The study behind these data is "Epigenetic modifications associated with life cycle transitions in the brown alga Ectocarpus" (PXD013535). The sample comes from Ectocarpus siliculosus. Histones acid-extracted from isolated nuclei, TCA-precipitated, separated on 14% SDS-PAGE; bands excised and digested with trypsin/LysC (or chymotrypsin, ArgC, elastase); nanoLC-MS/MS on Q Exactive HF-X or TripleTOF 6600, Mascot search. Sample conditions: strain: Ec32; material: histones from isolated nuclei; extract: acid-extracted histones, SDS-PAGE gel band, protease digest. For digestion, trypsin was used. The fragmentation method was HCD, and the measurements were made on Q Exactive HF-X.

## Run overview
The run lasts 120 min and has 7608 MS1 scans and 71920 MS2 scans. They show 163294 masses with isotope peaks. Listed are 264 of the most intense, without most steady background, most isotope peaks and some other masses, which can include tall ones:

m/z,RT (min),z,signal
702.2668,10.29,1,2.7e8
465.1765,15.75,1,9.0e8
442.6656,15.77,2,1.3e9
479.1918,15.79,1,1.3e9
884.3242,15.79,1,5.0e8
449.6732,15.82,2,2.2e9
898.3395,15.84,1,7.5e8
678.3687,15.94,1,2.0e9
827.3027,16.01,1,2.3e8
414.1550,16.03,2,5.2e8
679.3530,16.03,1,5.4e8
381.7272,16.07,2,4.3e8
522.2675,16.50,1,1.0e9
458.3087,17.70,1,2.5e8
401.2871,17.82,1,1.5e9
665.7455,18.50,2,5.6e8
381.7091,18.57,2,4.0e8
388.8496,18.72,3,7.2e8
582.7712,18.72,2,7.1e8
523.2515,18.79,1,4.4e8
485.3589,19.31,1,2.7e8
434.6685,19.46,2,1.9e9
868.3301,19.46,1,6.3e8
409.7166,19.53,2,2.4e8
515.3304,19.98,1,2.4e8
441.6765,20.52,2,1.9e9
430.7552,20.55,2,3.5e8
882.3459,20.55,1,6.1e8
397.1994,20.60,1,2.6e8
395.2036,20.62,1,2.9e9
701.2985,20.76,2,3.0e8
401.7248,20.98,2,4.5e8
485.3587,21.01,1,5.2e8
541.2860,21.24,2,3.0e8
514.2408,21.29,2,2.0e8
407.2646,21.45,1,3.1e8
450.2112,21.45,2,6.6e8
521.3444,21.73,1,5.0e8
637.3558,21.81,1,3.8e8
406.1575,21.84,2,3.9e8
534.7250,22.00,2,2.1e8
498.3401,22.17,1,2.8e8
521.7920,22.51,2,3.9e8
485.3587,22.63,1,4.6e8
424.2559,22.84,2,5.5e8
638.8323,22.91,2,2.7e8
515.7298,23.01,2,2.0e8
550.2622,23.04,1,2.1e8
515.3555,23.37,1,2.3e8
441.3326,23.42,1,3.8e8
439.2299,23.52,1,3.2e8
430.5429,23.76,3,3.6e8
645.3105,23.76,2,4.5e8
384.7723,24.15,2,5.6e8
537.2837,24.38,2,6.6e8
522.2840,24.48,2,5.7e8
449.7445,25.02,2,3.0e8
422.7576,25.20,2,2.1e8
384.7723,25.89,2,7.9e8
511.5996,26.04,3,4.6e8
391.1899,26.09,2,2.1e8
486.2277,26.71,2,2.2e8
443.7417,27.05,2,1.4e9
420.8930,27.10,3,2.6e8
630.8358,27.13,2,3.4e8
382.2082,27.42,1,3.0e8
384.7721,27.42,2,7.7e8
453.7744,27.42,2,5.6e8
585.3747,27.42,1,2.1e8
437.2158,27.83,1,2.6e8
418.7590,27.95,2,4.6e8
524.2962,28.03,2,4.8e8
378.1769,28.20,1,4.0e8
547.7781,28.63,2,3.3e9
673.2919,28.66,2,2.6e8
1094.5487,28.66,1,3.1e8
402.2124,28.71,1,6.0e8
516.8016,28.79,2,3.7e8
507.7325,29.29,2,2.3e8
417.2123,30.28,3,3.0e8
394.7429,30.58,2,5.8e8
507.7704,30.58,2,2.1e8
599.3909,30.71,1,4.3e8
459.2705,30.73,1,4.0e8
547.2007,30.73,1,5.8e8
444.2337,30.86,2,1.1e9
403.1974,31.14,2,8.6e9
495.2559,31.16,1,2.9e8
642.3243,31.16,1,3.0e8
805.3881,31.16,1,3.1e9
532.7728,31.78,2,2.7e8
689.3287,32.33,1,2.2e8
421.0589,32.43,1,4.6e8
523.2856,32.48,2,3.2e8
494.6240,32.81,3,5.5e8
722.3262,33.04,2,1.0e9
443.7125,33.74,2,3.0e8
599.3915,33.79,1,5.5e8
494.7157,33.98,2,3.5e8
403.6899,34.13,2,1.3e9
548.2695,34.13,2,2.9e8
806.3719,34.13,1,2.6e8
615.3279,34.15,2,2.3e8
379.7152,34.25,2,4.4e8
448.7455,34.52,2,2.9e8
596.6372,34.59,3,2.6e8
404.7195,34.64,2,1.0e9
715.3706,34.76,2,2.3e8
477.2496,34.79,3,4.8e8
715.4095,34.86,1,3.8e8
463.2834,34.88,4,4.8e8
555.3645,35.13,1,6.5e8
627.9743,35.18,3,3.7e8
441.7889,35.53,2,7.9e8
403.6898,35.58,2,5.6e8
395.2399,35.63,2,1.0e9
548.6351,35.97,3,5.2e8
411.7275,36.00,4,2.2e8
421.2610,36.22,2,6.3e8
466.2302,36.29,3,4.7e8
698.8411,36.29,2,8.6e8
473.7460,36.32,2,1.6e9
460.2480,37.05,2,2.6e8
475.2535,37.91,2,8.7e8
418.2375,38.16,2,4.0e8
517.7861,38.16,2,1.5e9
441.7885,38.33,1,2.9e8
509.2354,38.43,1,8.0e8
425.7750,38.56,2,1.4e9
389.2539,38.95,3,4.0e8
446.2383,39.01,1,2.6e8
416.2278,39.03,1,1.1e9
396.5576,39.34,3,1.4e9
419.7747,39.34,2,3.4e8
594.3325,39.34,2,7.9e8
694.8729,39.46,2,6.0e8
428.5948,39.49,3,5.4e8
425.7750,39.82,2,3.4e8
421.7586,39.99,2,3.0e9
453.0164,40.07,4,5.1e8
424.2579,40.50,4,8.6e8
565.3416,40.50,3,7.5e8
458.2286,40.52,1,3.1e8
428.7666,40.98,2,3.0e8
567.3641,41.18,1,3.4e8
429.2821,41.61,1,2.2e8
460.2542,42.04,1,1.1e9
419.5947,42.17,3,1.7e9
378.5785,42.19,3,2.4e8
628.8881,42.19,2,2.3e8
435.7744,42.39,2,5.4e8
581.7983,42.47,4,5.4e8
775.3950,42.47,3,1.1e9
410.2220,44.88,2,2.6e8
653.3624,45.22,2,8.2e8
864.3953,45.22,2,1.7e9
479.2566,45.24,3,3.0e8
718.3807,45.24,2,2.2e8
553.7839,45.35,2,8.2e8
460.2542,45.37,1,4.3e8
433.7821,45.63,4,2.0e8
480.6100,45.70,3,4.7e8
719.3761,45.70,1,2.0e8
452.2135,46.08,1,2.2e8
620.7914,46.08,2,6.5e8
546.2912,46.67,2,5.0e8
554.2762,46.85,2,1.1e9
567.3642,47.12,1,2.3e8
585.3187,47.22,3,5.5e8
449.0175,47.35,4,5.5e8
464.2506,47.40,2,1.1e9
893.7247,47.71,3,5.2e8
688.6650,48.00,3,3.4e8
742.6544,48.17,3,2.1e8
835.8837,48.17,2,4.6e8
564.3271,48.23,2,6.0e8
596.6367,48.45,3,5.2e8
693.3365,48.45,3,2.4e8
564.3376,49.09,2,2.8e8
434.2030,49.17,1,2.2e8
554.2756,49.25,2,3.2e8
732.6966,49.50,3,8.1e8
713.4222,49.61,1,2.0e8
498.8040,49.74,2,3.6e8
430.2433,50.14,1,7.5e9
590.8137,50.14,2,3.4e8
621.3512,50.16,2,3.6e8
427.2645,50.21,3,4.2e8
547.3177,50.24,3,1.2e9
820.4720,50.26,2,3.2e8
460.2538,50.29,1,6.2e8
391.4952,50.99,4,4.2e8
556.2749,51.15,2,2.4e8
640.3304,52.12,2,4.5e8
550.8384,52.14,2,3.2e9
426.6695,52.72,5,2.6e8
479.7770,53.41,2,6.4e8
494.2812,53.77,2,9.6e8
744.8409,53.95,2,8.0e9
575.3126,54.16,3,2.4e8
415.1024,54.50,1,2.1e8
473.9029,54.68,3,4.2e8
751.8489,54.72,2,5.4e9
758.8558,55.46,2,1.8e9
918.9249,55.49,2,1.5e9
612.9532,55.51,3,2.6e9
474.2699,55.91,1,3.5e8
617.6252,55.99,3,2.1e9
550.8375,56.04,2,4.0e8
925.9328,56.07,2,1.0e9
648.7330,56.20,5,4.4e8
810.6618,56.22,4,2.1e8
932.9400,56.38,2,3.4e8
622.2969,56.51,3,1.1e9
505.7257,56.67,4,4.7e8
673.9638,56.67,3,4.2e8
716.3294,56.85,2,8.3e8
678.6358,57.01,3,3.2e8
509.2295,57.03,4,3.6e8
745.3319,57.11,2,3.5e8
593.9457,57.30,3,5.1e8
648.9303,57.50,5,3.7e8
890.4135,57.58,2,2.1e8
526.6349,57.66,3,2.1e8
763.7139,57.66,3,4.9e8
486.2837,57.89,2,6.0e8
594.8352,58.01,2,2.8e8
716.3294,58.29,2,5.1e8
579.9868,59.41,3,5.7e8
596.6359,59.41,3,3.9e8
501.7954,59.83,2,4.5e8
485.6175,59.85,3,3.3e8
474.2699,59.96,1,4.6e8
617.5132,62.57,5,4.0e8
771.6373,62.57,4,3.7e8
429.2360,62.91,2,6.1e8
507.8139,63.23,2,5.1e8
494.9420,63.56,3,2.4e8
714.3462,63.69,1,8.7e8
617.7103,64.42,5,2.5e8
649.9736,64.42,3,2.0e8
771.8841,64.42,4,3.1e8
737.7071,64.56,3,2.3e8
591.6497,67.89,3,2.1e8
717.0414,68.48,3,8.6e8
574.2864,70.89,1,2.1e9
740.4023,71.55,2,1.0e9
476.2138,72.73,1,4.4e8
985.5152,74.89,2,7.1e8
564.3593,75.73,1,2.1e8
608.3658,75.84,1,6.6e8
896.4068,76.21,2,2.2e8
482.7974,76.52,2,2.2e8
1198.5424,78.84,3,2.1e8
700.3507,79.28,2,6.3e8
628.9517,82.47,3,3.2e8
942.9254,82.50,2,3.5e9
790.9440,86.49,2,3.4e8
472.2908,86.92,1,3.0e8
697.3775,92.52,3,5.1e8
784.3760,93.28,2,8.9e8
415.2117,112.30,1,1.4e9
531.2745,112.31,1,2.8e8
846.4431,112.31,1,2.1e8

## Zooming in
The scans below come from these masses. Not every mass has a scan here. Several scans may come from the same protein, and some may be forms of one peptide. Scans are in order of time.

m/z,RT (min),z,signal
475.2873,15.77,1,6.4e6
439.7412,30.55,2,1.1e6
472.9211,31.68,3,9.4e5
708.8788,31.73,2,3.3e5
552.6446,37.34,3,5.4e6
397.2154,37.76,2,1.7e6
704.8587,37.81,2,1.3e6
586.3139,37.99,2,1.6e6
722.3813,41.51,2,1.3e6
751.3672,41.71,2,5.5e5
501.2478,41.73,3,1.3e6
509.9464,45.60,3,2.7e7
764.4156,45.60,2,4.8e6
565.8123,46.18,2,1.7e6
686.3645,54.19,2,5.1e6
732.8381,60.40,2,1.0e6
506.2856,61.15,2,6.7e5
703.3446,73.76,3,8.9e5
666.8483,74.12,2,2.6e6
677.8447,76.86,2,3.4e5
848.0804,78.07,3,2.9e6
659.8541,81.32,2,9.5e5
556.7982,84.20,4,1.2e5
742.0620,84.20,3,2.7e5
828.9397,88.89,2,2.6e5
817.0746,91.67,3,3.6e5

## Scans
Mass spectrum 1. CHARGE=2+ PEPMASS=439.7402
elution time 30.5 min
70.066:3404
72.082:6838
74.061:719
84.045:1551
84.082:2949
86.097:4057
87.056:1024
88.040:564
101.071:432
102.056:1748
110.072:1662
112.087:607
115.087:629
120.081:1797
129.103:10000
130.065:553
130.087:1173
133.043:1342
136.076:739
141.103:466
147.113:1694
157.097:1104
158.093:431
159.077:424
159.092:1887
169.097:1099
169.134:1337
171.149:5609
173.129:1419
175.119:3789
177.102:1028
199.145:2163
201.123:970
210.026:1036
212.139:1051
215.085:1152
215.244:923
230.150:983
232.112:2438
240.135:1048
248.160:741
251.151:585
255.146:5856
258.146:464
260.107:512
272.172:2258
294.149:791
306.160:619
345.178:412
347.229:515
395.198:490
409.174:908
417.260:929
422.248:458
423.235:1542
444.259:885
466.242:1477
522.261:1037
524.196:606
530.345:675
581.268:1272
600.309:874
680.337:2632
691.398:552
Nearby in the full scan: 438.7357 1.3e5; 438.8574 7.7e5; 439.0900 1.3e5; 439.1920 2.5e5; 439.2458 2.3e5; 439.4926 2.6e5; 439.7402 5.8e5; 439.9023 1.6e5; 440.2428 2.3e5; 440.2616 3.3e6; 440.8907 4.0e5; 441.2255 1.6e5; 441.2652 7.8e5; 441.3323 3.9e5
Sequence: VVVDYQR
ID confidence: firm
Assignments: 72.082 (immonium V); 84.045 (immonium Q-NH3); 88.040 (immonium D); 101.071 (immonium Q); 112.087 (immonium R-NH3); 136.076 (immonium Y); 158.093 (y1-NH3); 171.149 (a2); 175.119 (y1); 199.145 (b2); 466.242 (y3); 581.268 (y4); 680.337 (y5)

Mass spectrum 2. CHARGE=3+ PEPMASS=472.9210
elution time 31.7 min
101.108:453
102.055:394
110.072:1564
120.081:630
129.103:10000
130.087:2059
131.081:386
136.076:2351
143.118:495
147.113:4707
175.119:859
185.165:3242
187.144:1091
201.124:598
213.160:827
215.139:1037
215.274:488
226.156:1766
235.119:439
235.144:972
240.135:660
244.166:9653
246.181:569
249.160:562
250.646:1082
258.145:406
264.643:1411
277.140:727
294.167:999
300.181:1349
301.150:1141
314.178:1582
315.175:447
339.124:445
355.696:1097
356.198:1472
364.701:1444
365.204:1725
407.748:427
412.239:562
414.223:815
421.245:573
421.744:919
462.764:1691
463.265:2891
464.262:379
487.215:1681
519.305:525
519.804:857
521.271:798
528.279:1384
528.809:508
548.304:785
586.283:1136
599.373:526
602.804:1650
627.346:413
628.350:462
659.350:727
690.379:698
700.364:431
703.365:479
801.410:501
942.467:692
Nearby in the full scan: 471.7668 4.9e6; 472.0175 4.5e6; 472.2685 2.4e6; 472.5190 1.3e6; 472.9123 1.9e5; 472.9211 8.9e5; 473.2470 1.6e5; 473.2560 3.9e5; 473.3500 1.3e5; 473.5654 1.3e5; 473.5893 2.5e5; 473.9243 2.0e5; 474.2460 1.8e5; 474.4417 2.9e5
Sequence: VLYVDHGNTATVK
ID confidence: firm
Assignments: 101.108 (immonium K); 110.072 (immonium H); 129.103 (y1-H2O); 130.087 (y1-NH3); 136.076 (immonium Y); 147.113 (y1); 185.165 (a2); 201.124 (y4-NH3^2+); 213.160 (b2); 246.181 (y2); 414.223 (y8^2+); 521.271 (y10^2+); 586.283 (b11^2+); 602.804 (y11^2+); 659.350 (y12^2+); 690.379 (y7); 942.467 (y9)

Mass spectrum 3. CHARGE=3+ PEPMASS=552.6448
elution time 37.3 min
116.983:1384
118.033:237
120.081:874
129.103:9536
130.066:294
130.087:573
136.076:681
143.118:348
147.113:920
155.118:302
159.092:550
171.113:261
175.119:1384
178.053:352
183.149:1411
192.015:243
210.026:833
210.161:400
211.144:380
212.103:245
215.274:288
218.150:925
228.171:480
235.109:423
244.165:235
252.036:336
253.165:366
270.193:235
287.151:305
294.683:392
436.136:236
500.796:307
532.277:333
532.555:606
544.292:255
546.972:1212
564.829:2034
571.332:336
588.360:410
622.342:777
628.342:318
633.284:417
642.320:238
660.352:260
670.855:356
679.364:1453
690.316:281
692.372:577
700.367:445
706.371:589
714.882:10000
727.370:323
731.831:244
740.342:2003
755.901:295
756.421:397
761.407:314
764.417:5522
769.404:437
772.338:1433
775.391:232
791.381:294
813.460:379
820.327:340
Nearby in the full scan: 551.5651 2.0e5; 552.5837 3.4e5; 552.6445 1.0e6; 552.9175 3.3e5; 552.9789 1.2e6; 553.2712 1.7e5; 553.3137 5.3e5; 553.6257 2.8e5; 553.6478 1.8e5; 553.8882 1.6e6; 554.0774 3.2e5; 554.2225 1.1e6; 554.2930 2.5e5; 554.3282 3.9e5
Sequence: KVANDQAVLESIGRR
ID confidence: firm
Assignments: 143.118 (int. VA-CO); 171.113 (int. VA); 175.119 (y1); 210.161 (b2-H2O); 211.144 (b2-NH3); 228.171 (b2); 294.683 (y5^2+); 500.796 (y9^2+); 546.972 (p-NH3^3+); 564.829 (y10^2+); 571.332 (y5-NH3); 588.360 (y5); 622.342 (y11^2+); 670.855 (y12-NH3^2+); 679.364 (y12^2+); 706.371 (y13-NH3^2+); 714.882 (y13^2+); 727.370 (b7); 755.901 (y14-NH3^2+); 764.417 (y14^2+); 813.460 (y7-NH3)

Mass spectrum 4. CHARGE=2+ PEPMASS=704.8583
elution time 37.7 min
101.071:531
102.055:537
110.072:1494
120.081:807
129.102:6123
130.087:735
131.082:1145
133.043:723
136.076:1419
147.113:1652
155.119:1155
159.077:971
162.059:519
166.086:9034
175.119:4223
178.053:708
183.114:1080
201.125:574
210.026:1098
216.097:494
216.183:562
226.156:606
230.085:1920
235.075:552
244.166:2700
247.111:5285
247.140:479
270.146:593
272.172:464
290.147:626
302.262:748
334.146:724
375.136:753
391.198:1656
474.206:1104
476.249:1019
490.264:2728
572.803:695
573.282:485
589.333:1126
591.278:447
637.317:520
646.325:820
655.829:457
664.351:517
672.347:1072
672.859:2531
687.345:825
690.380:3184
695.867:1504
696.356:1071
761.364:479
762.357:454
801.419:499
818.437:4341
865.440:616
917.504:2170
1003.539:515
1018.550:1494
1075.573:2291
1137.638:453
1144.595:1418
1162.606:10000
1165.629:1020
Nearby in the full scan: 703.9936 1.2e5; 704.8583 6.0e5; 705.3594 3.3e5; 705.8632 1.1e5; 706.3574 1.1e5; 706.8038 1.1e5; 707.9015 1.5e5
Sequence: VM(+15.99)SGTVQTVVTDR
ID confidence: firm
Assignments: 101.071 (immonium Q); 131.082 (int. GT-CO); 159.077 (int. GT); 175.119 (y1); 183.114 (b2-CH4SO); 201.125 (int. TV); 235.075 (int. M(+15.99)S); 247.111 (b2); 270.146 (b3-CH4SO); 290.147 (y2); 334.146 (b3); 391.198 (y3); 474.206 (b5-H2O); 490.264 (y4); 572.803 (y11-H2O^2+); 589.333 (y5); 591.278 (b6); 646.325 (y12-H2O^2+); 672.859 (p-CH4SO^2+); 690.380 (y6); 696.356 (p-NH3^2+); 801.419 (y7-NH3); 818.437 (y7); 917.504 (y8); 1018.550 (y9); 1075.573 (y10); 1144.595 (y11-H2O); 1162.606 (y11)

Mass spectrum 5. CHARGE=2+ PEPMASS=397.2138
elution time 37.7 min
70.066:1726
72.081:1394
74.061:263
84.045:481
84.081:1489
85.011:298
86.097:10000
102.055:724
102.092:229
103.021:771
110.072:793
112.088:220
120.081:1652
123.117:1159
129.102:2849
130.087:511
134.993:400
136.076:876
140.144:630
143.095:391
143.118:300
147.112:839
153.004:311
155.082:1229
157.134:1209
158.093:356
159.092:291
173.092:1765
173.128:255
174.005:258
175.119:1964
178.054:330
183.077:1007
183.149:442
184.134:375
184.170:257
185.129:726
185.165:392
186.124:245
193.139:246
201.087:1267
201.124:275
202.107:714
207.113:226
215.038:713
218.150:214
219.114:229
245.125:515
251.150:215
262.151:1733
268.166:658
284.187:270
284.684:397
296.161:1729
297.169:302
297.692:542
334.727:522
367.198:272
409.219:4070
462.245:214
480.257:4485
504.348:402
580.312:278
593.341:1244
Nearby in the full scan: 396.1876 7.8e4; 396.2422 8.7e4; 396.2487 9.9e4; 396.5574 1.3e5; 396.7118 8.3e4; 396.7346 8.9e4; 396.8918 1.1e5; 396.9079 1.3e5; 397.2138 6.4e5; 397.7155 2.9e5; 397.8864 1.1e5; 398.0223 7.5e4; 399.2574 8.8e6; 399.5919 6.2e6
Sequence: EALAFSR
ID confidence: firm
Assignments: 84.045 (immonium E-H2O); 86.097 (immonium L/I); 102.055 (a1); 112.088 (immonium R-NH3); 120.081 (immonium F); 157.134 (int. AL-CO); 158.093 (y1-NH3); 173.092 (a2); 175.119 (y1); 183.077 (b2-H2O); 185.129 (int. AL); 201.087 (b2); 219.114 (int. AF); 245.125 (y2-NH3); 262.151 (y2); 296.161 (b3-H2O); 367.198 (b4-H2O); 409.219 (y3); 462.245 (y4-H2O); 480.257 (y4); 593.341 (y5)

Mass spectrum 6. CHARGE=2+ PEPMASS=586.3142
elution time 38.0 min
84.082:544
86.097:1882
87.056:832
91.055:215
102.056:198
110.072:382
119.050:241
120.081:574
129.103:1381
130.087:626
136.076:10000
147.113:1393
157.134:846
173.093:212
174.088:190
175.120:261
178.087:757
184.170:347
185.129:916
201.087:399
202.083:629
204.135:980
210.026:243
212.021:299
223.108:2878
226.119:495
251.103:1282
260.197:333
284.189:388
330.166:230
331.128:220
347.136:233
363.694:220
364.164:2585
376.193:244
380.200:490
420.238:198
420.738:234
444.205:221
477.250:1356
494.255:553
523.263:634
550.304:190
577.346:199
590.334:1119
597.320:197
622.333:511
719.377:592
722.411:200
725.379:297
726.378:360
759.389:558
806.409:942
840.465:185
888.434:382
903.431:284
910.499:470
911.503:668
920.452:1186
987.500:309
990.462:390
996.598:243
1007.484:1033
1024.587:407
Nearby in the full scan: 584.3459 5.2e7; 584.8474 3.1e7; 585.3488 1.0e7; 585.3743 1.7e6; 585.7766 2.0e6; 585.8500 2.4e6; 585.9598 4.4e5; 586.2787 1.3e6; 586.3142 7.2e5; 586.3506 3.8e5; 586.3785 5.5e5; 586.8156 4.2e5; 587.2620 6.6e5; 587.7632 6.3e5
Sequence: AIVEHVFGGSR
ID confidence: firm
Assignments: 86.097 (immonium L/I); 102.056 (immonium E); 110.072 (immonium H); 120.081 (immonium F); 157.134 (a2); 175.120 (y1); 185.129 (b2); 376.193 (y4); 380.200 (y7^2+); 494.255 (y9^2+); 523.263 (y5); 550.304 (b5); 622.333 (y6); 759.389 (y7); 888.434 (y8); 987.500 (y9)
Another precursor seems to contribute: YSNSELLC(+57.02)GK (2+), giving 147.113 (y1); 204.135 (y2); 251.103 (b2); 364.164 (y3); 477.250 (y4); 590.334 (y5); 719.377 (y6); 806.409 (y7); 920.452 (y8); 1007.484 (y9)

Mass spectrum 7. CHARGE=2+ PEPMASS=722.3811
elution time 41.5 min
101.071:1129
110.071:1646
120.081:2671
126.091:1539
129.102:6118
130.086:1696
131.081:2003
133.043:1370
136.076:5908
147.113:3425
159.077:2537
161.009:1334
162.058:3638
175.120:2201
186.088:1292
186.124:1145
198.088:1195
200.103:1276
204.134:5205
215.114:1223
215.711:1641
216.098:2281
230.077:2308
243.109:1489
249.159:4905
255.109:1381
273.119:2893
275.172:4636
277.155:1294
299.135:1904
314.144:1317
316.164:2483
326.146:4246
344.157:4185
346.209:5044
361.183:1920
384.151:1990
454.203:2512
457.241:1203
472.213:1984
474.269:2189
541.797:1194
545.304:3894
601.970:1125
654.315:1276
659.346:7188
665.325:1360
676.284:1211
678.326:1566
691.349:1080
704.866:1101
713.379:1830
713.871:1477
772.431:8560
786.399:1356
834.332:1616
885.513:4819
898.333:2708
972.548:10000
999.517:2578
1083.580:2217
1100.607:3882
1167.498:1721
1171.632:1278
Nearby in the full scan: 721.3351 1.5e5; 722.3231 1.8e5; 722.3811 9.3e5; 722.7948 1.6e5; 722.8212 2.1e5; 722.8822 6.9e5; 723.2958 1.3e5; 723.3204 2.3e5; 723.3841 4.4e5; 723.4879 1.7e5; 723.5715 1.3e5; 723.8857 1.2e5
Sequence: TGGGAQSLLNAQAAGK
ID confidence: firm
Assignments: 101.071 (immonium Q); 129.102 (y1-H2O); 130.086 (y1-NH3); 131.081 (a2); 147.113 (y1); 159.077 (b2); 186.088 (int. NA); 186.124 (y2-H2O); 198.088 (b3-H2O); 200.103 (int. AQ); 204.134 (y2); 216.098 (b3); 243.109 (int. GGGA); 255.109 (b4-H2O); 273.119 (b4); 275.172 (y3); 314.144 (int. NAQ); 316.164 (a5); 326.146 (b5-H2O); 344.157 (b5); 346.209 (y4); 454.203 (b6-H2O); 457.241 (y5-NH3); 472.213 (b6); 474.269 (y5); 541.797 (y11-H2O^2+); 545.304 (y6); 654.315 (b8-H2O); 659.346 (y7); 713.379 (p-H2O^2+); 713.871 (p-NH3^2+); 772.431 (y8); 885.513 (y9); 972.548 (y10); 1083.580 (y11-NH3); 1100.607 (y11)

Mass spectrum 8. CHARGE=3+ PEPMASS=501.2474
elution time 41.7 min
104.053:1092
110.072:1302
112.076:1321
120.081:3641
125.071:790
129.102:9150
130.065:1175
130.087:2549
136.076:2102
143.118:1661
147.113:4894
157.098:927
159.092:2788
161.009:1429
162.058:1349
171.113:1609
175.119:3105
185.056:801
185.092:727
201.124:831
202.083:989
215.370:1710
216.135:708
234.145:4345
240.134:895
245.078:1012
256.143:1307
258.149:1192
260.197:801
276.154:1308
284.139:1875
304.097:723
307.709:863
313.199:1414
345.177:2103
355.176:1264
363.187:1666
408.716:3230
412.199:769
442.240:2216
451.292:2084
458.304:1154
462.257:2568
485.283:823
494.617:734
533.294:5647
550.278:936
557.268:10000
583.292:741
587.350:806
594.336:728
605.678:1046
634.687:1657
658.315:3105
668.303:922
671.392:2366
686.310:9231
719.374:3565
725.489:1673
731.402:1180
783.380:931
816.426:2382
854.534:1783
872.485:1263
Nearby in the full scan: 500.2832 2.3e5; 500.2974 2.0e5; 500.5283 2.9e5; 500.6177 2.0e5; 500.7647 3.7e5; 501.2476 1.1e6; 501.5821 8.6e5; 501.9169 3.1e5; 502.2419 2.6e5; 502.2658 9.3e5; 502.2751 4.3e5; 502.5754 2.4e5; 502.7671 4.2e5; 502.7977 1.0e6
Sequence: RGVEDEPWAVESK
ID confidence: firm
Assignments: 129.102 (y1-H2O); 130.087 (y1-NH3); 143.118 (int. AV-CO); 147.113 (y1); 157.098 (int. GV); 159.092 (immonium W); 171.113 (int. AV); 216.135 (y2-H2O); 234.145 (y2); 245.078 (int. ED); 256.143 (int. PW-CO); 258.149 (y5-H2O^2+); 284.139 (int. PW); 313.199 (b3); 345.177 (y3-H2O); 355.176 (int. PWA); 363.187 (y3); 408.716 (y7^2+); 442.240 (b4); 462.257 (y4); 533.294 (y5); 557.268 (b5); 583.292 (int. PWAVE); 658.315 (a6); 668.303 (b6-H2O); 686.310 (b6); 719.374 (y6); 816.426 (y7)

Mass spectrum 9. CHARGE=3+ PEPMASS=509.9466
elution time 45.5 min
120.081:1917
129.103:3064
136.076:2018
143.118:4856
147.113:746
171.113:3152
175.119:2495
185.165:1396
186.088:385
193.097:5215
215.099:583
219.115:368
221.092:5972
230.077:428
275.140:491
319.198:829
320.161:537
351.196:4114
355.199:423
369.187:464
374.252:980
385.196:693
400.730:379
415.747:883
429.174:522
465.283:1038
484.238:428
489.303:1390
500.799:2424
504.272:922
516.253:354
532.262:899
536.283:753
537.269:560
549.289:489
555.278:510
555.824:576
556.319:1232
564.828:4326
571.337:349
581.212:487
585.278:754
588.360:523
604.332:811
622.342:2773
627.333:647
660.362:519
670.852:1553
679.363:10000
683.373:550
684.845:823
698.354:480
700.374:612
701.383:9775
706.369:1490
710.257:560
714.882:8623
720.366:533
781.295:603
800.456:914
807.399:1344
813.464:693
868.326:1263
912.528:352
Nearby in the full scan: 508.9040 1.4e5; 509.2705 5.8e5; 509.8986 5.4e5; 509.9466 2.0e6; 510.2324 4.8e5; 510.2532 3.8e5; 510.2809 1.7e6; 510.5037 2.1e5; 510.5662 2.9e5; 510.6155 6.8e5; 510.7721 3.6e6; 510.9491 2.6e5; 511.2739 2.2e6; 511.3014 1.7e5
Against scan 3, this peptide measures about 128.09 Da lighter. Shared peaks include scan 3's y1, y5, y9^2+, y10^2+, y11^2+, y12^2+ and y13^2+.
Sequence: VANDQAVLESIGRR
ID confidence: firm
Assignments: 143.118 (a2); 171.113 (b2); 175.119 (y1); 186.088 (int. AN); 230.077 (int. ND); 415.747 (y7^2+); 429.174 (int. ANDQ); 465.283 (y8^2+); 500.799 (y9^2+); 504.272 (p-NH3^3+); 555.824 (y10-H2O^2+); 556.319 (y10-NH3^2+); 564.828 (y10^2+); 571.337 (y5-NH3); 588.360 (y5); 622.342 (y11^2+); 670.852 (y12-NH3^2+); 679.363 (y12^2+); 698.354 (b7); 700.374 (y6-NH3); 706.369 (y13-NH3^2+); 714.882 (y13^2+); 813.464 (y7-NH3); 912.528 (y8-NH3)

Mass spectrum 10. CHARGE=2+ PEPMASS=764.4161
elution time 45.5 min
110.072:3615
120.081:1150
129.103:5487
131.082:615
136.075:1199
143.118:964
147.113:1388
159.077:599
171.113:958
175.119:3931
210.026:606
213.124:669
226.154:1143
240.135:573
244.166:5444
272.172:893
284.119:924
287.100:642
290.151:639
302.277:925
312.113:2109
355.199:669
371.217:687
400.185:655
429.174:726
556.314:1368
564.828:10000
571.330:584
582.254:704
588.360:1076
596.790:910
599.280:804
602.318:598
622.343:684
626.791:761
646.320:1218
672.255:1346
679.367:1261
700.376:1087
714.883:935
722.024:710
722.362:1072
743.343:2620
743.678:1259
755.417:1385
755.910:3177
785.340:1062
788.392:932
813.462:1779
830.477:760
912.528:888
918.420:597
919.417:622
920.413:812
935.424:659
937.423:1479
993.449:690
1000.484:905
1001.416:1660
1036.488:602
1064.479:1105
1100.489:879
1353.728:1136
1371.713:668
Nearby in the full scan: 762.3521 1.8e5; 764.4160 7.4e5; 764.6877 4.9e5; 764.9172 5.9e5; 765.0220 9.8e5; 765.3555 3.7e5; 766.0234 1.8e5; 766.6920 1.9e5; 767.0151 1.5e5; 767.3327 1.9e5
Same neutral mass as scan 9, at another charge and at about the same time. The peaks in common include scan 9's b2, y1, y5, y10^2+, y11^2+, y12^2+ and y13^2+.
Sequence: VANDQAVLESIGRR
ID confidence: firm
Assignments: 143.118 (a2); 171.113 (b2); 175.119 (y1); 371.217 (y3-NH3); 400.185 (b4); 429.174 (int. ANDQ); 556.314 (y10-NH3^2+); 564.828 (y10^2+); 571.330 (y5-NH3); 582.254 (b6-NH3); 588.360 (y5); 599.280 (b6); 622.343 (y11^2+); 679.367 (y12^2+); 700.376 (y6-NH3); 714.883 (y13^2+); 755.417 (p-H2O^2+); 755.910 (p-NH3^2+); 813.462 (y7-NH3); 830.477 (y7); 912.528 (y8-NH3); 1353.728 (b13)

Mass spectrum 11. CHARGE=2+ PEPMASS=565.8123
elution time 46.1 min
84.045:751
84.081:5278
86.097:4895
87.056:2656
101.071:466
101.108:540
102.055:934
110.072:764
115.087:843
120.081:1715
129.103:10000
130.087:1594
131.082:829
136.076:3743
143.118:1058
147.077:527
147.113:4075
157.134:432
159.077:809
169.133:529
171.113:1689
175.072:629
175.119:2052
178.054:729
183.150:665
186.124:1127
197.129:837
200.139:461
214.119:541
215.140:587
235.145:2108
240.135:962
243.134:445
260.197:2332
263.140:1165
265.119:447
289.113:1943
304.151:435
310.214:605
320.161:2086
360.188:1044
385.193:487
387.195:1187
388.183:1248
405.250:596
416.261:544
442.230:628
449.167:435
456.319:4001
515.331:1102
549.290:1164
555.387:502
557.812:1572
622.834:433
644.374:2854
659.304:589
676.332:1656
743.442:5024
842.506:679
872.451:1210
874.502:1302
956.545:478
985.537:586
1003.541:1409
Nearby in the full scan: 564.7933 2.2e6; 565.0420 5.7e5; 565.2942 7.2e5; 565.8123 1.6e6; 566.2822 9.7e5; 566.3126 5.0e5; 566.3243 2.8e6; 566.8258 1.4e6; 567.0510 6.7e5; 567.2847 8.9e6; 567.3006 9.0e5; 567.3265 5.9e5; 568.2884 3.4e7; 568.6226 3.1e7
Sequence: SSNVVEVLQR
ID confidence: firm
Assignments: 84.045 (immonium E-H2O); 86.097 (immonium L/I); 87.056 (immonium N); 101.071 (immonium Q); 102.055 (immonium E); 147.077 (a2); 175.072 (b2); 175.119 (y1); 289.113 (b3); 360.188 (a4); 388.183 (b4); 416.261 (y3); 442.230 (int. NVVE); 515.331 (y4); 644.374 (y5); 743.442 (y6); 842.506 (y7); 956.545 (y8)

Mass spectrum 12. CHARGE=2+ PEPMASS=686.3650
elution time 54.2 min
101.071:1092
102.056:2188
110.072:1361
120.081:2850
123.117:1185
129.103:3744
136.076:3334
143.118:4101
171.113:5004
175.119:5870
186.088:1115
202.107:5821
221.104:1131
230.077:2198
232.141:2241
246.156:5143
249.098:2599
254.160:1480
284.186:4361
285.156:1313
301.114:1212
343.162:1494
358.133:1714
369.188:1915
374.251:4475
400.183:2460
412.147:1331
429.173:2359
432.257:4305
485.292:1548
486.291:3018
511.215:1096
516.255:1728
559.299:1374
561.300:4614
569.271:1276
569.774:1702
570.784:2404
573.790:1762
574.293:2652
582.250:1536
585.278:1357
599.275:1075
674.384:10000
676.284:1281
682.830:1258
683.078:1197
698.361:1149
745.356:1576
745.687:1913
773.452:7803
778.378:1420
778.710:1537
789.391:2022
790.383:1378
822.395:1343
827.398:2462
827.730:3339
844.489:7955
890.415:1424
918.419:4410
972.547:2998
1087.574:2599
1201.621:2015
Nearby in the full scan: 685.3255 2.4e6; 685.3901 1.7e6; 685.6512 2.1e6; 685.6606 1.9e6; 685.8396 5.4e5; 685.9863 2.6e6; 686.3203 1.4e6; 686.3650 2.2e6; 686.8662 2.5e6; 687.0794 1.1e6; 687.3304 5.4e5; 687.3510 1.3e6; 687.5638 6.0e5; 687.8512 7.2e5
Compared with scan 10, the neutral mass is about 156.10 Da lighter. Recurring here: that scan's b2, b4, b6 and y1. Shifted by that mass: that scan's y5 to 432.257 (y4 here), y7 to 674.384 (y6 here).
Sequence: VANDQAVLESIGR
ID confidence: firm
Assignments: 101.071 (immonium Q); 102.056 (immonium E); 143.118 (a2); 171.113 (b2); 175.119 (y1); 232.141 (y2); 285.156 (b3); 301.114 (int. AND); 358.133 (int. NDQ); 400.183 (b4); 429.173 (int. ANDQ); 432.257 (y4); 511.215 (b5-NH3); 561.300 (y5); 582.250 (b6-NH3); 599.275 (b6); 674.384 (y6); 773.452 (y7); 844.489 (y8); 972.547 (y9); 1087.574 (y10); 1201.621 (y11)

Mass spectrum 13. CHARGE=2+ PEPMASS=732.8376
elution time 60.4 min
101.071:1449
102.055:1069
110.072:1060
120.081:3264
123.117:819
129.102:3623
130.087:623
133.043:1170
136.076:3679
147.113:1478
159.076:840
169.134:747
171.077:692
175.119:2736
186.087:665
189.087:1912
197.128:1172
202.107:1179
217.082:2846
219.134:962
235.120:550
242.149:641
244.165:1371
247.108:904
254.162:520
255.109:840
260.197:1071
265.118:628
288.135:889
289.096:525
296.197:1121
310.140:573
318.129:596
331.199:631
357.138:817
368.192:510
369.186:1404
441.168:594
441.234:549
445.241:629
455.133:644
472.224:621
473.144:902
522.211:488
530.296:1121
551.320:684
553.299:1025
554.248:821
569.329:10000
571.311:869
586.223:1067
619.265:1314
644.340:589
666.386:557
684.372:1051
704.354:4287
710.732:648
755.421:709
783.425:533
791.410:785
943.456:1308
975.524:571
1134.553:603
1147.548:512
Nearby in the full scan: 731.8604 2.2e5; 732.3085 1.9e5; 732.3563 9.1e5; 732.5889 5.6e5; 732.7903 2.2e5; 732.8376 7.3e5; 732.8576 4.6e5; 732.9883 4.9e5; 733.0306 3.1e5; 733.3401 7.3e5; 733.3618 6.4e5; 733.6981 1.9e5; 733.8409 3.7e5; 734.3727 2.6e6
Sequence: SETGFC(+57.02)VDPPDLK
ID confidence: firm
Assignments: 102.055 (immonium E); 120.081 (immonium F); 129.102 (y1-H2O); 130.087 (y1-NH3); 133.043 (immonium C(cam)); 147.113 (y1); 189.087 (a2); 217.082 (b2); 260.197 (y2); 310.140 (int. DPP); 318.129 (b3); 357.138 (b4-H2O); 551.320 (y5-H2O); 569.329 (y5); 783.425 (y7); 943.456 (y8); 1147.548 (y10)

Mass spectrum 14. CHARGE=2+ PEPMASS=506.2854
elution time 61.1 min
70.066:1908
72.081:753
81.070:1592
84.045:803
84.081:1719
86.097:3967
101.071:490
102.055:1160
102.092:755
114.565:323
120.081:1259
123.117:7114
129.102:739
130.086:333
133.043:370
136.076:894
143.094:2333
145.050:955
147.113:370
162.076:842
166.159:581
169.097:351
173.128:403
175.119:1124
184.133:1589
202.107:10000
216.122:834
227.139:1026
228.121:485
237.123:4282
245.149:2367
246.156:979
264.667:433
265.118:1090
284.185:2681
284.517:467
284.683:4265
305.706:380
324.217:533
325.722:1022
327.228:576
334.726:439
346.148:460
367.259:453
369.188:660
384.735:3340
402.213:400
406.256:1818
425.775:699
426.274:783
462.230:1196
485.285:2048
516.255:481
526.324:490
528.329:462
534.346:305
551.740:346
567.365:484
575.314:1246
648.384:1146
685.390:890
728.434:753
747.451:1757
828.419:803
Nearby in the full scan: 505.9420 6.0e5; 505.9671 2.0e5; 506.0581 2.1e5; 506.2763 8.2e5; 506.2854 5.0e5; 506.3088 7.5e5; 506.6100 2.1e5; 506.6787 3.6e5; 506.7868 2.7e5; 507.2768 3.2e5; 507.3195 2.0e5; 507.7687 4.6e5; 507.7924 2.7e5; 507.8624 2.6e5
Sequence: TYVNFLVR
ID confidence: firm
Assignments: 72.081 (immonium V); 86.097 (immonium L/I); 120.081 (immonium F); 136.076 (immonium Y); 175.119 (y1); 237.123 (a2); 265.118 (b2); 648.384 (y5); 747.451 (y6)

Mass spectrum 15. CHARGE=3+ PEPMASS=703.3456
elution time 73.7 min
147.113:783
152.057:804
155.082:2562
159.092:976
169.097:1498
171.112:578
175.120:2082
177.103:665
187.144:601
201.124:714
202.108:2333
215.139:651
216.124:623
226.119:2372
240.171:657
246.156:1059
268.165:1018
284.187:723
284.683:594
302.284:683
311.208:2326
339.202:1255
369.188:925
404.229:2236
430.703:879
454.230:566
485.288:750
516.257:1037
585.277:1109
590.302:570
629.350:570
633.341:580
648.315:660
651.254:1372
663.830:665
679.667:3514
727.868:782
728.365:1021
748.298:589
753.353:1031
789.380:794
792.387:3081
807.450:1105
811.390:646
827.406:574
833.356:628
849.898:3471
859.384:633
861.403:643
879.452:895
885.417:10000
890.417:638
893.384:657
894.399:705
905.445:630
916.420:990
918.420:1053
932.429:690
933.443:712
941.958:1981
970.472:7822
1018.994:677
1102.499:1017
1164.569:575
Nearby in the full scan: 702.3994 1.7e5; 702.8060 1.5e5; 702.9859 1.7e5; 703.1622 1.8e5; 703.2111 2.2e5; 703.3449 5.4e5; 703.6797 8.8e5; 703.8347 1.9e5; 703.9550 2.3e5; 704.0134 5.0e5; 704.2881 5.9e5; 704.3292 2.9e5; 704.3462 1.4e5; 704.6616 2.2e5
Sequence: APGIADEQFAWDSREFLR
ID confidence: firm
Assignments: 155.082 (int. PG); 159.092 (immonium W); 169.097 (b2); 171.112 (int. GI); 175.120 (y1); 226.119 (b3); 268.165 (int. PGI); 311.208 (a4); 339.202 (b4); 404.229 (y6^2+); 454.230 (int. PGIAD); 590.302 (y9^2+); 663.830 (y10^2+); 679.667 (y17^3+); 727.868 (y11^2+); 728.365 (y11^2+ isotope); 792.387 (y12^2+); 807.450 (y6); 849.898 (y13^2+); 885.417 (y14^2+); 905.445 (y7-NH3); 933.443 (y15-NH3^2+); 941.958 (y15^2+); 970.472 (y16^2+); 1018.994 (y17^2+)

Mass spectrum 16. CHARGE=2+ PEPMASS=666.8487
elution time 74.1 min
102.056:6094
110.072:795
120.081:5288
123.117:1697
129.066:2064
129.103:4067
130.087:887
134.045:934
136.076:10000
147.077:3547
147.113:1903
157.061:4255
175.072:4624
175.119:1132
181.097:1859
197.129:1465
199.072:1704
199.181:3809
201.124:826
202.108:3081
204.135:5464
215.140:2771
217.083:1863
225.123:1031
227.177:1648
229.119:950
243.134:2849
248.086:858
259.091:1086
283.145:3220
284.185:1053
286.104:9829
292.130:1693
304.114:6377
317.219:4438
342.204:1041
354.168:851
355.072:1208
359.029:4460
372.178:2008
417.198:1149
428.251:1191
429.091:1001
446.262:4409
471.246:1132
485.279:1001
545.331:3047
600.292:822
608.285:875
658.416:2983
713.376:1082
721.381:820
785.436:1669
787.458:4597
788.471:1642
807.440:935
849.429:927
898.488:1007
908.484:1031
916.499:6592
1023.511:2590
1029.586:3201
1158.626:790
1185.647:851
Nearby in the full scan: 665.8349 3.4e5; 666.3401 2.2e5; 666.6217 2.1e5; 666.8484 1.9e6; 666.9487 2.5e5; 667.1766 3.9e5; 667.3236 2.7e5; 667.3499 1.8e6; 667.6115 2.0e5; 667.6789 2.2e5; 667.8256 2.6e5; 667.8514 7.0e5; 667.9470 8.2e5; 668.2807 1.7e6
Sequence: SSELEELVELGK
ID confidence: firm
Assignments: 102.056 (immonium E); 129.103 (y1-H2O); 130.087 (y1-NH3); 147.077 (a2); 147.113 (y1); 157.061 (b2-H2O); 175.072 (b2); 199.072 (int. SE-H2O); 201.124 (int. VE-CO); 204.135 (y2); 215.140 (int. EL-CO); 217.083 (int. SE); 225.123 (int. EL-H2O); 229.119 (int. VE); 243.134 (int. EL); 259.091 (int. EE); 286.104 (b3-H2O); 304.114 (b3); 317.219 (y3); 342.204 (int. ELV); 354.168 (int. ELE-H2O); 372.178 (int. ELE); 417.198 (b4); 428.251 (y4-H2O); 446.262 (y4); 471.246 (int. EELV); 545.331 (y5); 658.416 (y6); 787.458 (y7); 898.488 (y8-H2O); 916.499 (y8); 1029.586 (y9); 1158.626 (y10)

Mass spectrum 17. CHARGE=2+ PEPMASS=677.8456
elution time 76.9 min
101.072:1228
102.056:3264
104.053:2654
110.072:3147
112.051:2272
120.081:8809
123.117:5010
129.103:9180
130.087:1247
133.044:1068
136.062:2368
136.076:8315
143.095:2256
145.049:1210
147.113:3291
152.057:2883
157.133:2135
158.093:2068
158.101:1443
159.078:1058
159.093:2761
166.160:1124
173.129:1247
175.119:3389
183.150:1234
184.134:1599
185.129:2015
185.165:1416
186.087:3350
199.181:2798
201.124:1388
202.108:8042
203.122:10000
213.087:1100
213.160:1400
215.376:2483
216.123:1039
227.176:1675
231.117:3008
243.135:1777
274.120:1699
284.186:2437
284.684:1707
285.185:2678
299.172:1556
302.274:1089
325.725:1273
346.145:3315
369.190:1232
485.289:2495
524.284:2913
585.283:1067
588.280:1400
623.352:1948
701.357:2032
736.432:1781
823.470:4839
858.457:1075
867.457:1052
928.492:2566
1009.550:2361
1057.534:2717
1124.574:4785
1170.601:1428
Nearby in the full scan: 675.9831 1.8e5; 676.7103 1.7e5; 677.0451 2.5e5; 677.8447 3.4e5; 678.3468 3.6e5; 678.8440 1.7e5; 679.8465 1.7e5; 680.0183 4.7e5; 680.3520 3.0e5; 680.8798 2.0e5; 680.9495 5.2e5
Sequence: MVDWSLVYVSR
ID confidence: firm
Assignments: 104.053 (immonium M); 136.076 (immonium Y); 158.093 (y1-NH3); 159.093 (immonium W); 175.119 (y1); 203.122 (a2); 231.117 (b2); 346.145 (b3); 524.284 (y4); 623.352 (y5); 736.432 (y6); 823.470 (y7); 1009.550 (y8); 1124.574 (y9)

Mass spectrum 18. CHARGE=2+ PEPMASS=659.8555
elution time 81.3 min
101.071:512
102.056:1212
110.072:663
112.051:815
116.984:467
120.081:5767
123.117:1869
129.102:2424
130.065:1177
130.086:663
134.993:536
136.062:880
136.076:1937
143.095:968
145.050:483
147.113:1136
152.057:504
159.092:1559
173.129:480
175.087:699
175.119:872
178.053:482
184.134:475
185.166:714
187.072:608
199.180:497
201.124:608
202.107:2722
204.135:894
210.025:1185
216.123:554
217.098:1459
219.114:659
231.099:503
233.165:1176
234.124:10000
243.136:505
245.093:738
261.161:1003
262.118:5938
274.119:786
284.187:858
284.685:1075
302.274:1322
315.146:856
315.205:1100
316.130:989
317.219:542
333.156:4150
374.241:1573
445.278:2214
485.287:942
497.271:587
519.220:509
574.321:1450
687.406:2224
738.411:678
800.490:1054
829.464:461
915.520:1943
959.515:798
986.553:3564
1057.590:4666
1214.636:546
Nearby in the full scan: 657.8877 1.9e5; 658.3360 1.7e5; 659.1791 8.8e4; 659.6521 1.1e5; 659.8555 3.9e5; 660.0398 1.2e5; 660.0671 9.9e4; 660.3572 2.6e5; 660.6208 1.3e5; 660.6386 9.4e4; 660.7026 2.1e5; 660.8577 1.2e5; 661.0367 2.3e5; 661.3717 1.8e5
Sequence: NFAADILEAGLGK
ID confidence: firm
Assignments: 102.056 (immonium E); 120.081 (immonium F); 129.102 (y1-H2O); 130.086 (y1-NH3); 147.113 (y1); 187.072 (int. AD); 204.135 (y2); 219.114 (int. FA); 234.124 (a2); 243.136 (int. LE); 245.093 (b2-NH3); 262.118 (b2); 315.146 (b3-H2O); 316.130 (b3-NH3); 317.219 (y3); 333.156 (b3); 374.241 (y4); 445.278 (y5); 519.220 (b5); 574.321 (y6); 687.406 (y7); 800.490 (y8); 915.520 (y9); 986.553 (y10); 1057.590 (y11)

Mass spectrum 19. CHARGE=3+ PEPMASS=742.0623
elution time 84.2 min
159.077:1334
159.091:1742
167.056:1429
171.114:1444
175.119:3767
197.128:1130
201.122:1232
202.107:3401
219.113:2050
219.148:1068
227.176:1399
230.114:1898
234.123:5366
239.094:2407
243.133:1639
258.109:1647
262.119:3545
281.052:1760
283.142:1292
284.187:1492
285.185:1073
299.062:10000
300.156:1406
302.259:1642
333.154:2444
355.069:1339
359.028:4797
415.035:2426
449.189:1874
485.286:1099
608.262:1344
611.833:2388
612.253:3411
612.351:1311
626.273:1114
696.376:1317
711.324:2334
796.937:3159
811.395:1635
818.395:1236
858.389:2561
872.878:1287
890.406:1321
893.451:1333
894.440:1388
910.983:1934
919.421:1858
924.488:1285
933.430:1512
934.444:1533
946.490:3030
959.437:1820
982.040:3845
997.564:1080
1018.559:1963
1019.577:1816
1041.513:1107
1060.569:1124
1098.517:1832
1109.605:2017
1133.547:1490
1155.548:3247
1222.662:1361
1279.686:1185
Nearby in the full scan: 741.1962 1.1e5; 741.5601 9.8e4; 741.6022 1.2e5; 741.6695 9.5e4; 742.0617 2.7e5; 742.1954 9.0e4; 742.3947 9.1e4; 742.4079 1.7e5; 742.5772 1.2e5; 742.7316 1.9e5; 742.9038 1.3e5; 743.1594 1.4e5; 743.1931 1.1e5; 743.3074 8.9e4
Relative to scan 18, this peptide measures about 905.47 Da heavier. The peaks in common include that scan's b2 and b3. Moved by the same mass: scan 18's y2 to 1109.605 (y10 here).
Sequence: NFAADILEAGLGKLDAHALER
ID confidence: good
Assignments: 175.119 (y1); 234.123 (a2); 258.109 (int. AAD); 262.119 (b2); 300.156 (int. ADI); 333.154 (b3); 696.376 (y6); 796.937 (y15^2+); 811.395 (y7); 910.983 (y17^2+); 924.488 (y8); 982.040 (y19^2+); 1109.605 (y10); 1155.548 (b12-NH3)

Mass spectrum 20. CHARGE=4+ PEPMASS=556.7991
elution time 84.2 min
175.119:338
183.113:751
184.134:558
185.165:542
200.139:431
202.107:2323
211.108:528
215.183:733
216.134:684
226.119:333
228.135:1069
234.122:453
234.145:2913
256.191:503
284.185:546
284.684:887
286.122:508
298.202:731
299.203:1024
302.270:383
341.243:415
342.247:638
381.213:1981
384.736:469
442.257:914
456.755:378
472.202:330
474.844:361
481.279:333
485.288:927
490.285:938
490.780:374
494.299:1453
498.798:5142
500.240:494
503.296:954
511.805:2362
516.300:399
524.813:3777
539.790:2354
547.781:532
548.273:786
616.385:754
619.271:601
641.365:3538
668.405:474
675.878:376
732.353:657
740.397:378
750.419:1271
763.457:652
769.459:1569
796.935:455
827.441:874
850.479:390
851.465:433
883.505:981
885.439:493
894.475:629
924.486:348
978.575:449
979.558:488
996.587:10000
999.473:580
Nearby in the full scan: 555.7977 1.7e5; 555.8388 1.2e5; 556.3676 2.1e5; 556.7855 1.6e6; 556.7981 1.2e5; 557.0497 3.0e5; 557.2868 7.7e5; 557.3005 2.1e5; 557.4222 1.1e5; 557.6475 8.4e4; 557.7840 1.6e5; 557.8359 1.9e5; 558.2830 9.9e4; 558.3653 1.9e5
Same neutral mass as scan 19, in a different charge state and at about the same time. Recurring here: scan 19's y1, y8 and y15^2+.
Sequence: NFAADILEAGLGKLDAHALER
ID confidence: good
Assignments: 175.119 (y1); 234.122 (a2); 675.878 (y13^2+); 740.397 (y14^2+); 796.935 (y15^2+); 924.486 (y8)

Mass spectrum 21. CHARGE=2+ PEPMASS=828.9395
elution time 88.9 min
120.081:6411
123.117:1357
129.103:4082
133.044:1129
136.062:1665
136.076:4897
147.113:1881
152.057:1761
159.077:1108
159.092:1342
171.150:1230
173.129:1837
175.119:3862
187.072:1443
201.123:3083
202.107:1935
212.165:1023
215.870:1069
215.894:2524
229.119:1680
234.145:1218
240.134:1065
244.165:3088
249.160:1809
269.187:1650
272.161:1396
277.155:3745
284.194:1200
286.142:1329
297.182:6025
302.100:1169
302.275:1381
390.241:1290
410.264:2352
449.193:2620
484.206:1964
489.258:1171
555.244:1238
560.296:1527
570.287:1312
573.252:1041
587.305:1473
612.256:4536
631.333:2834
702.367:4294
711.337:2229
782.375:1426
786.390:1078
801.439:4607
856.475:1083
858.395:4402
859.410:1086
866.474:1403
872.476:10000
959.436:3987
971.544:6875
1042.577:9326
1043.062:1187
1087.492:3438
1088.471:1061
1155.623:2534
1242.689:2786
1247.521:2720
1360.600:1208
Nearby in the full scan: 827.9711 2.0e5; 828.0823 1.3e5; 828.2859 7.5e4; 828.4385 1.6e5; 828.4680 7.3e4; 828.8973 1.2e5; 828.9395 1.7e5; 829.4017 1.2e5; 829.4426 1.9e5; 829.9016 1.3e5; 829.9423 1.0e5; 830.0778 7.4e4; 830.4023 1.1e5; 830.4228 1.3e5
Sequence: LDGESLAVAVAAAGWAR
ID confidence: firm
Assignments: 159.092 (immonium W); 175.119 (y1); 201.123 (a2); 229.119 (b2); 272.161 (int. SLA); 286.142 (b3); 302.100 (int. DGE); 484.206 (b5-H2O); 489.258 (y4); 560.296 (y5); 631.333 (y6); 702.367 (y7); 801.439 (y8); 872.476 (y9); 971.544 (y10); 1042.577 (y11); 1242.689 (y13)

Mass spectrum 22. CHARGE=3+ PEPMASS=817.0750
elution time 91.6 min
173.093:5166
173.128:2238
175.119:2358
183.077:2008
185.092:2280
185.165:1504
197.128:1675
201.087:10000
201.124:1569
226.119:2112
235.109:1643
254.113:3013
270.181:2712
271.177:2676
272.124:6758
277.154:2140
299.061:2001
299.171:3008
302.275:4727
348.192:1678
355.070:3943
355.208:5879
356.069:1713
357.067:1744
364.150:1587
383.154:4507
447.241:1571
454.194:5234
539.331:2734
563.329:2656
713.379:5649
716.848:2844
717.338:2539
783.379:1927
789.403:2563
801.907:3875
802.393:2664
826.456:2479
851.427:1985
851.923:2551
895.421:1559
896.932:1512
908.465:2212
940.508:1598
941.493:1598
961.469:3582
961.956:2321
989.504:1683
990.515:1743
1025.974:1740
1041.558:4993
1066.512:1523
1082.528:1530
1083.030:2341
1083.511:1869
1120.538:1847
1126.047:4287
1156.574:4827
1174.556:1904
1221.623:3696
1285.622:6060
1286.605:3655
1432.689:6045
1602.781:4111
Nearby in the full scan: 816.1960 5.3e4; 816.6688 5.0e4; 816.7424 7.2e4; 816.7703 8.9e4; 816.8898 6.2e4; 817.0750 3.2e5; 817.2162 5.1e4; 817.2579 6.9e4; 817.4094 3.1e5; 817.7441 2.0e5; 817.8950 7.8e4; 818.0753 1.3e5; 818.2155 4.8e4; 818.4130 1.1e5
Sequence: VPSLEEEFGRDAAMGLNALGWGK as its M+2 isotope
ID confidence: good
Assignments: 197.128 (b2); 447.241 (y4); 783.379 (y22^3+); 851.923 (b16^2+); 896.932 (y17^2+); 961.469 (y18^2+); 1025.974 (y19^2+); 1082.528 (y20^2+); 1083.030 (y20^2+ isotope); 1126.047 (y21^2+); 1174.556 (y22^2+); 1285.622 (y13-H2O); 1286.605 (y13-NH3)

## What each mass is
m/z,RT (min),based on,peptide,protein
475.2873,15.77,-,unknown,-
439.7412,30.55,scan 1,VVVDYQR,Uncharacterized protein (D8LGL1)
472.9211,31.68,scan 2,VLYVDHGNTATVK,Uncharacterized protein (D8LGL1)
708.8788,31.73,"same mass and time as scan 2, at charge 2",VLYVDHGNTATVK,Uncharacterized protein (D8LGL1)
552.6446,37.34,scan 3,KVANDQAVLESIGRR,oec?
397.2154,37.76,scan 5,EALAFSR,Uncharacterized protein (D8LGL1)
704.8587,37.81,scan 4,VM(+15.99)SGTVQTVVTDR,DUF3172 domain-containing protein (D7FW84)
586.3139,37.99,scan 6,AIVEHVFGGSR,Uncharacterized protein (D8LGL1)
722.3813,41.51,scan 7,TGGGAQSLLNAQAAGK,Uncharacterized protein (D8LGL1)
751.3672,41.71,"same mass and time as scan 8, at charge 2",RGVEDEPWAVESK,Uncharacterized protein (D8LGL1)
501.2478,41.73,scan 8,RGVEDEPWAVESK,Uncharacterized protein (D8LGL1)
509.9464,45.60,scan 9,VANDQAVLESIGRR,oec?
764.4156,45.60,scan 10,VANDQAVLESIGRR,oec?
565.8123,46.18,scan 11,SSNVVEVLQR,DUF3172 domain-containing protein (D7FW84)
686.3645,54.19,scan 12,VANDQAVLESIGR,oec?
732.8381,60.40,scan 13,SETGFC(+57.02)VDPPDLK,oec?
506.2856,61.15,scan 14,TYVNFLVR,Uncharacterized protein (D8LGL1)
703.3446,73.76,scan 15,APGIADEQFAWDSREFLR,Uncharacterized protein (D8LGL1)
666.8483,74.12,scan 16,SSELEELVELGK,Uncharacterized protein (D8LGL1)
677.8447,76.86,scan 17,MVDWSLVYVSR,Uncharacterized protein (D8LGL1)
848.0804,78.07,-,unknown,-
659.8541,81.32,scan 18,NFAADILEAGLGK,Uncharacterized protein (D8LGL1)
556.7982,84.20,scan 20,NFAADILEAGLGKLDAHALER,Uncharacterized protein (D8LGL1)
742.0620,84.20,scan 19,NFAADILEAGLGKLDAHALER,Uncharacterized protein (D8LGL1)
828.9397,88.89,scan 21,LDGESLAVAVAAAGWAR,Uncharacterized protein (D8LGL1)
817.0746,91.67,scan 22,VPSLEEEFGRDAAMGLNALGWGK as its M+2 isotope,Uncharacterized protein (D8LGL1)

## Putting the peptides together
- Scans 1, 2, 5, 6, 7, 8, 14, 15, 16, 17, 18, 19, 20, 21 and 22: 14 peptides of Uncharacterized protein (Esi_0174_0005, D8LGL1). These scans cover residues 45-62, 90-106, 116-127, 330-340, 418-430, 444-450, 543-550, 556-566, 609-615, 650-686, 793-805 and 833-855 of its 943 residues.
- Scans 3, 9, 10, 12 and 13: 4 peptides of Thylakoid lumen 15.0 kDa protein (oec?, D8LD75). These scans cover residues 242-269 of its 269 residues.
- Scans 4 and 11: 2 peptides of DUF3172 domain-containing protein (Esi_0003_0312, D7FW84). These scans cover residues 206-215 and 295-307 of its 310 residues.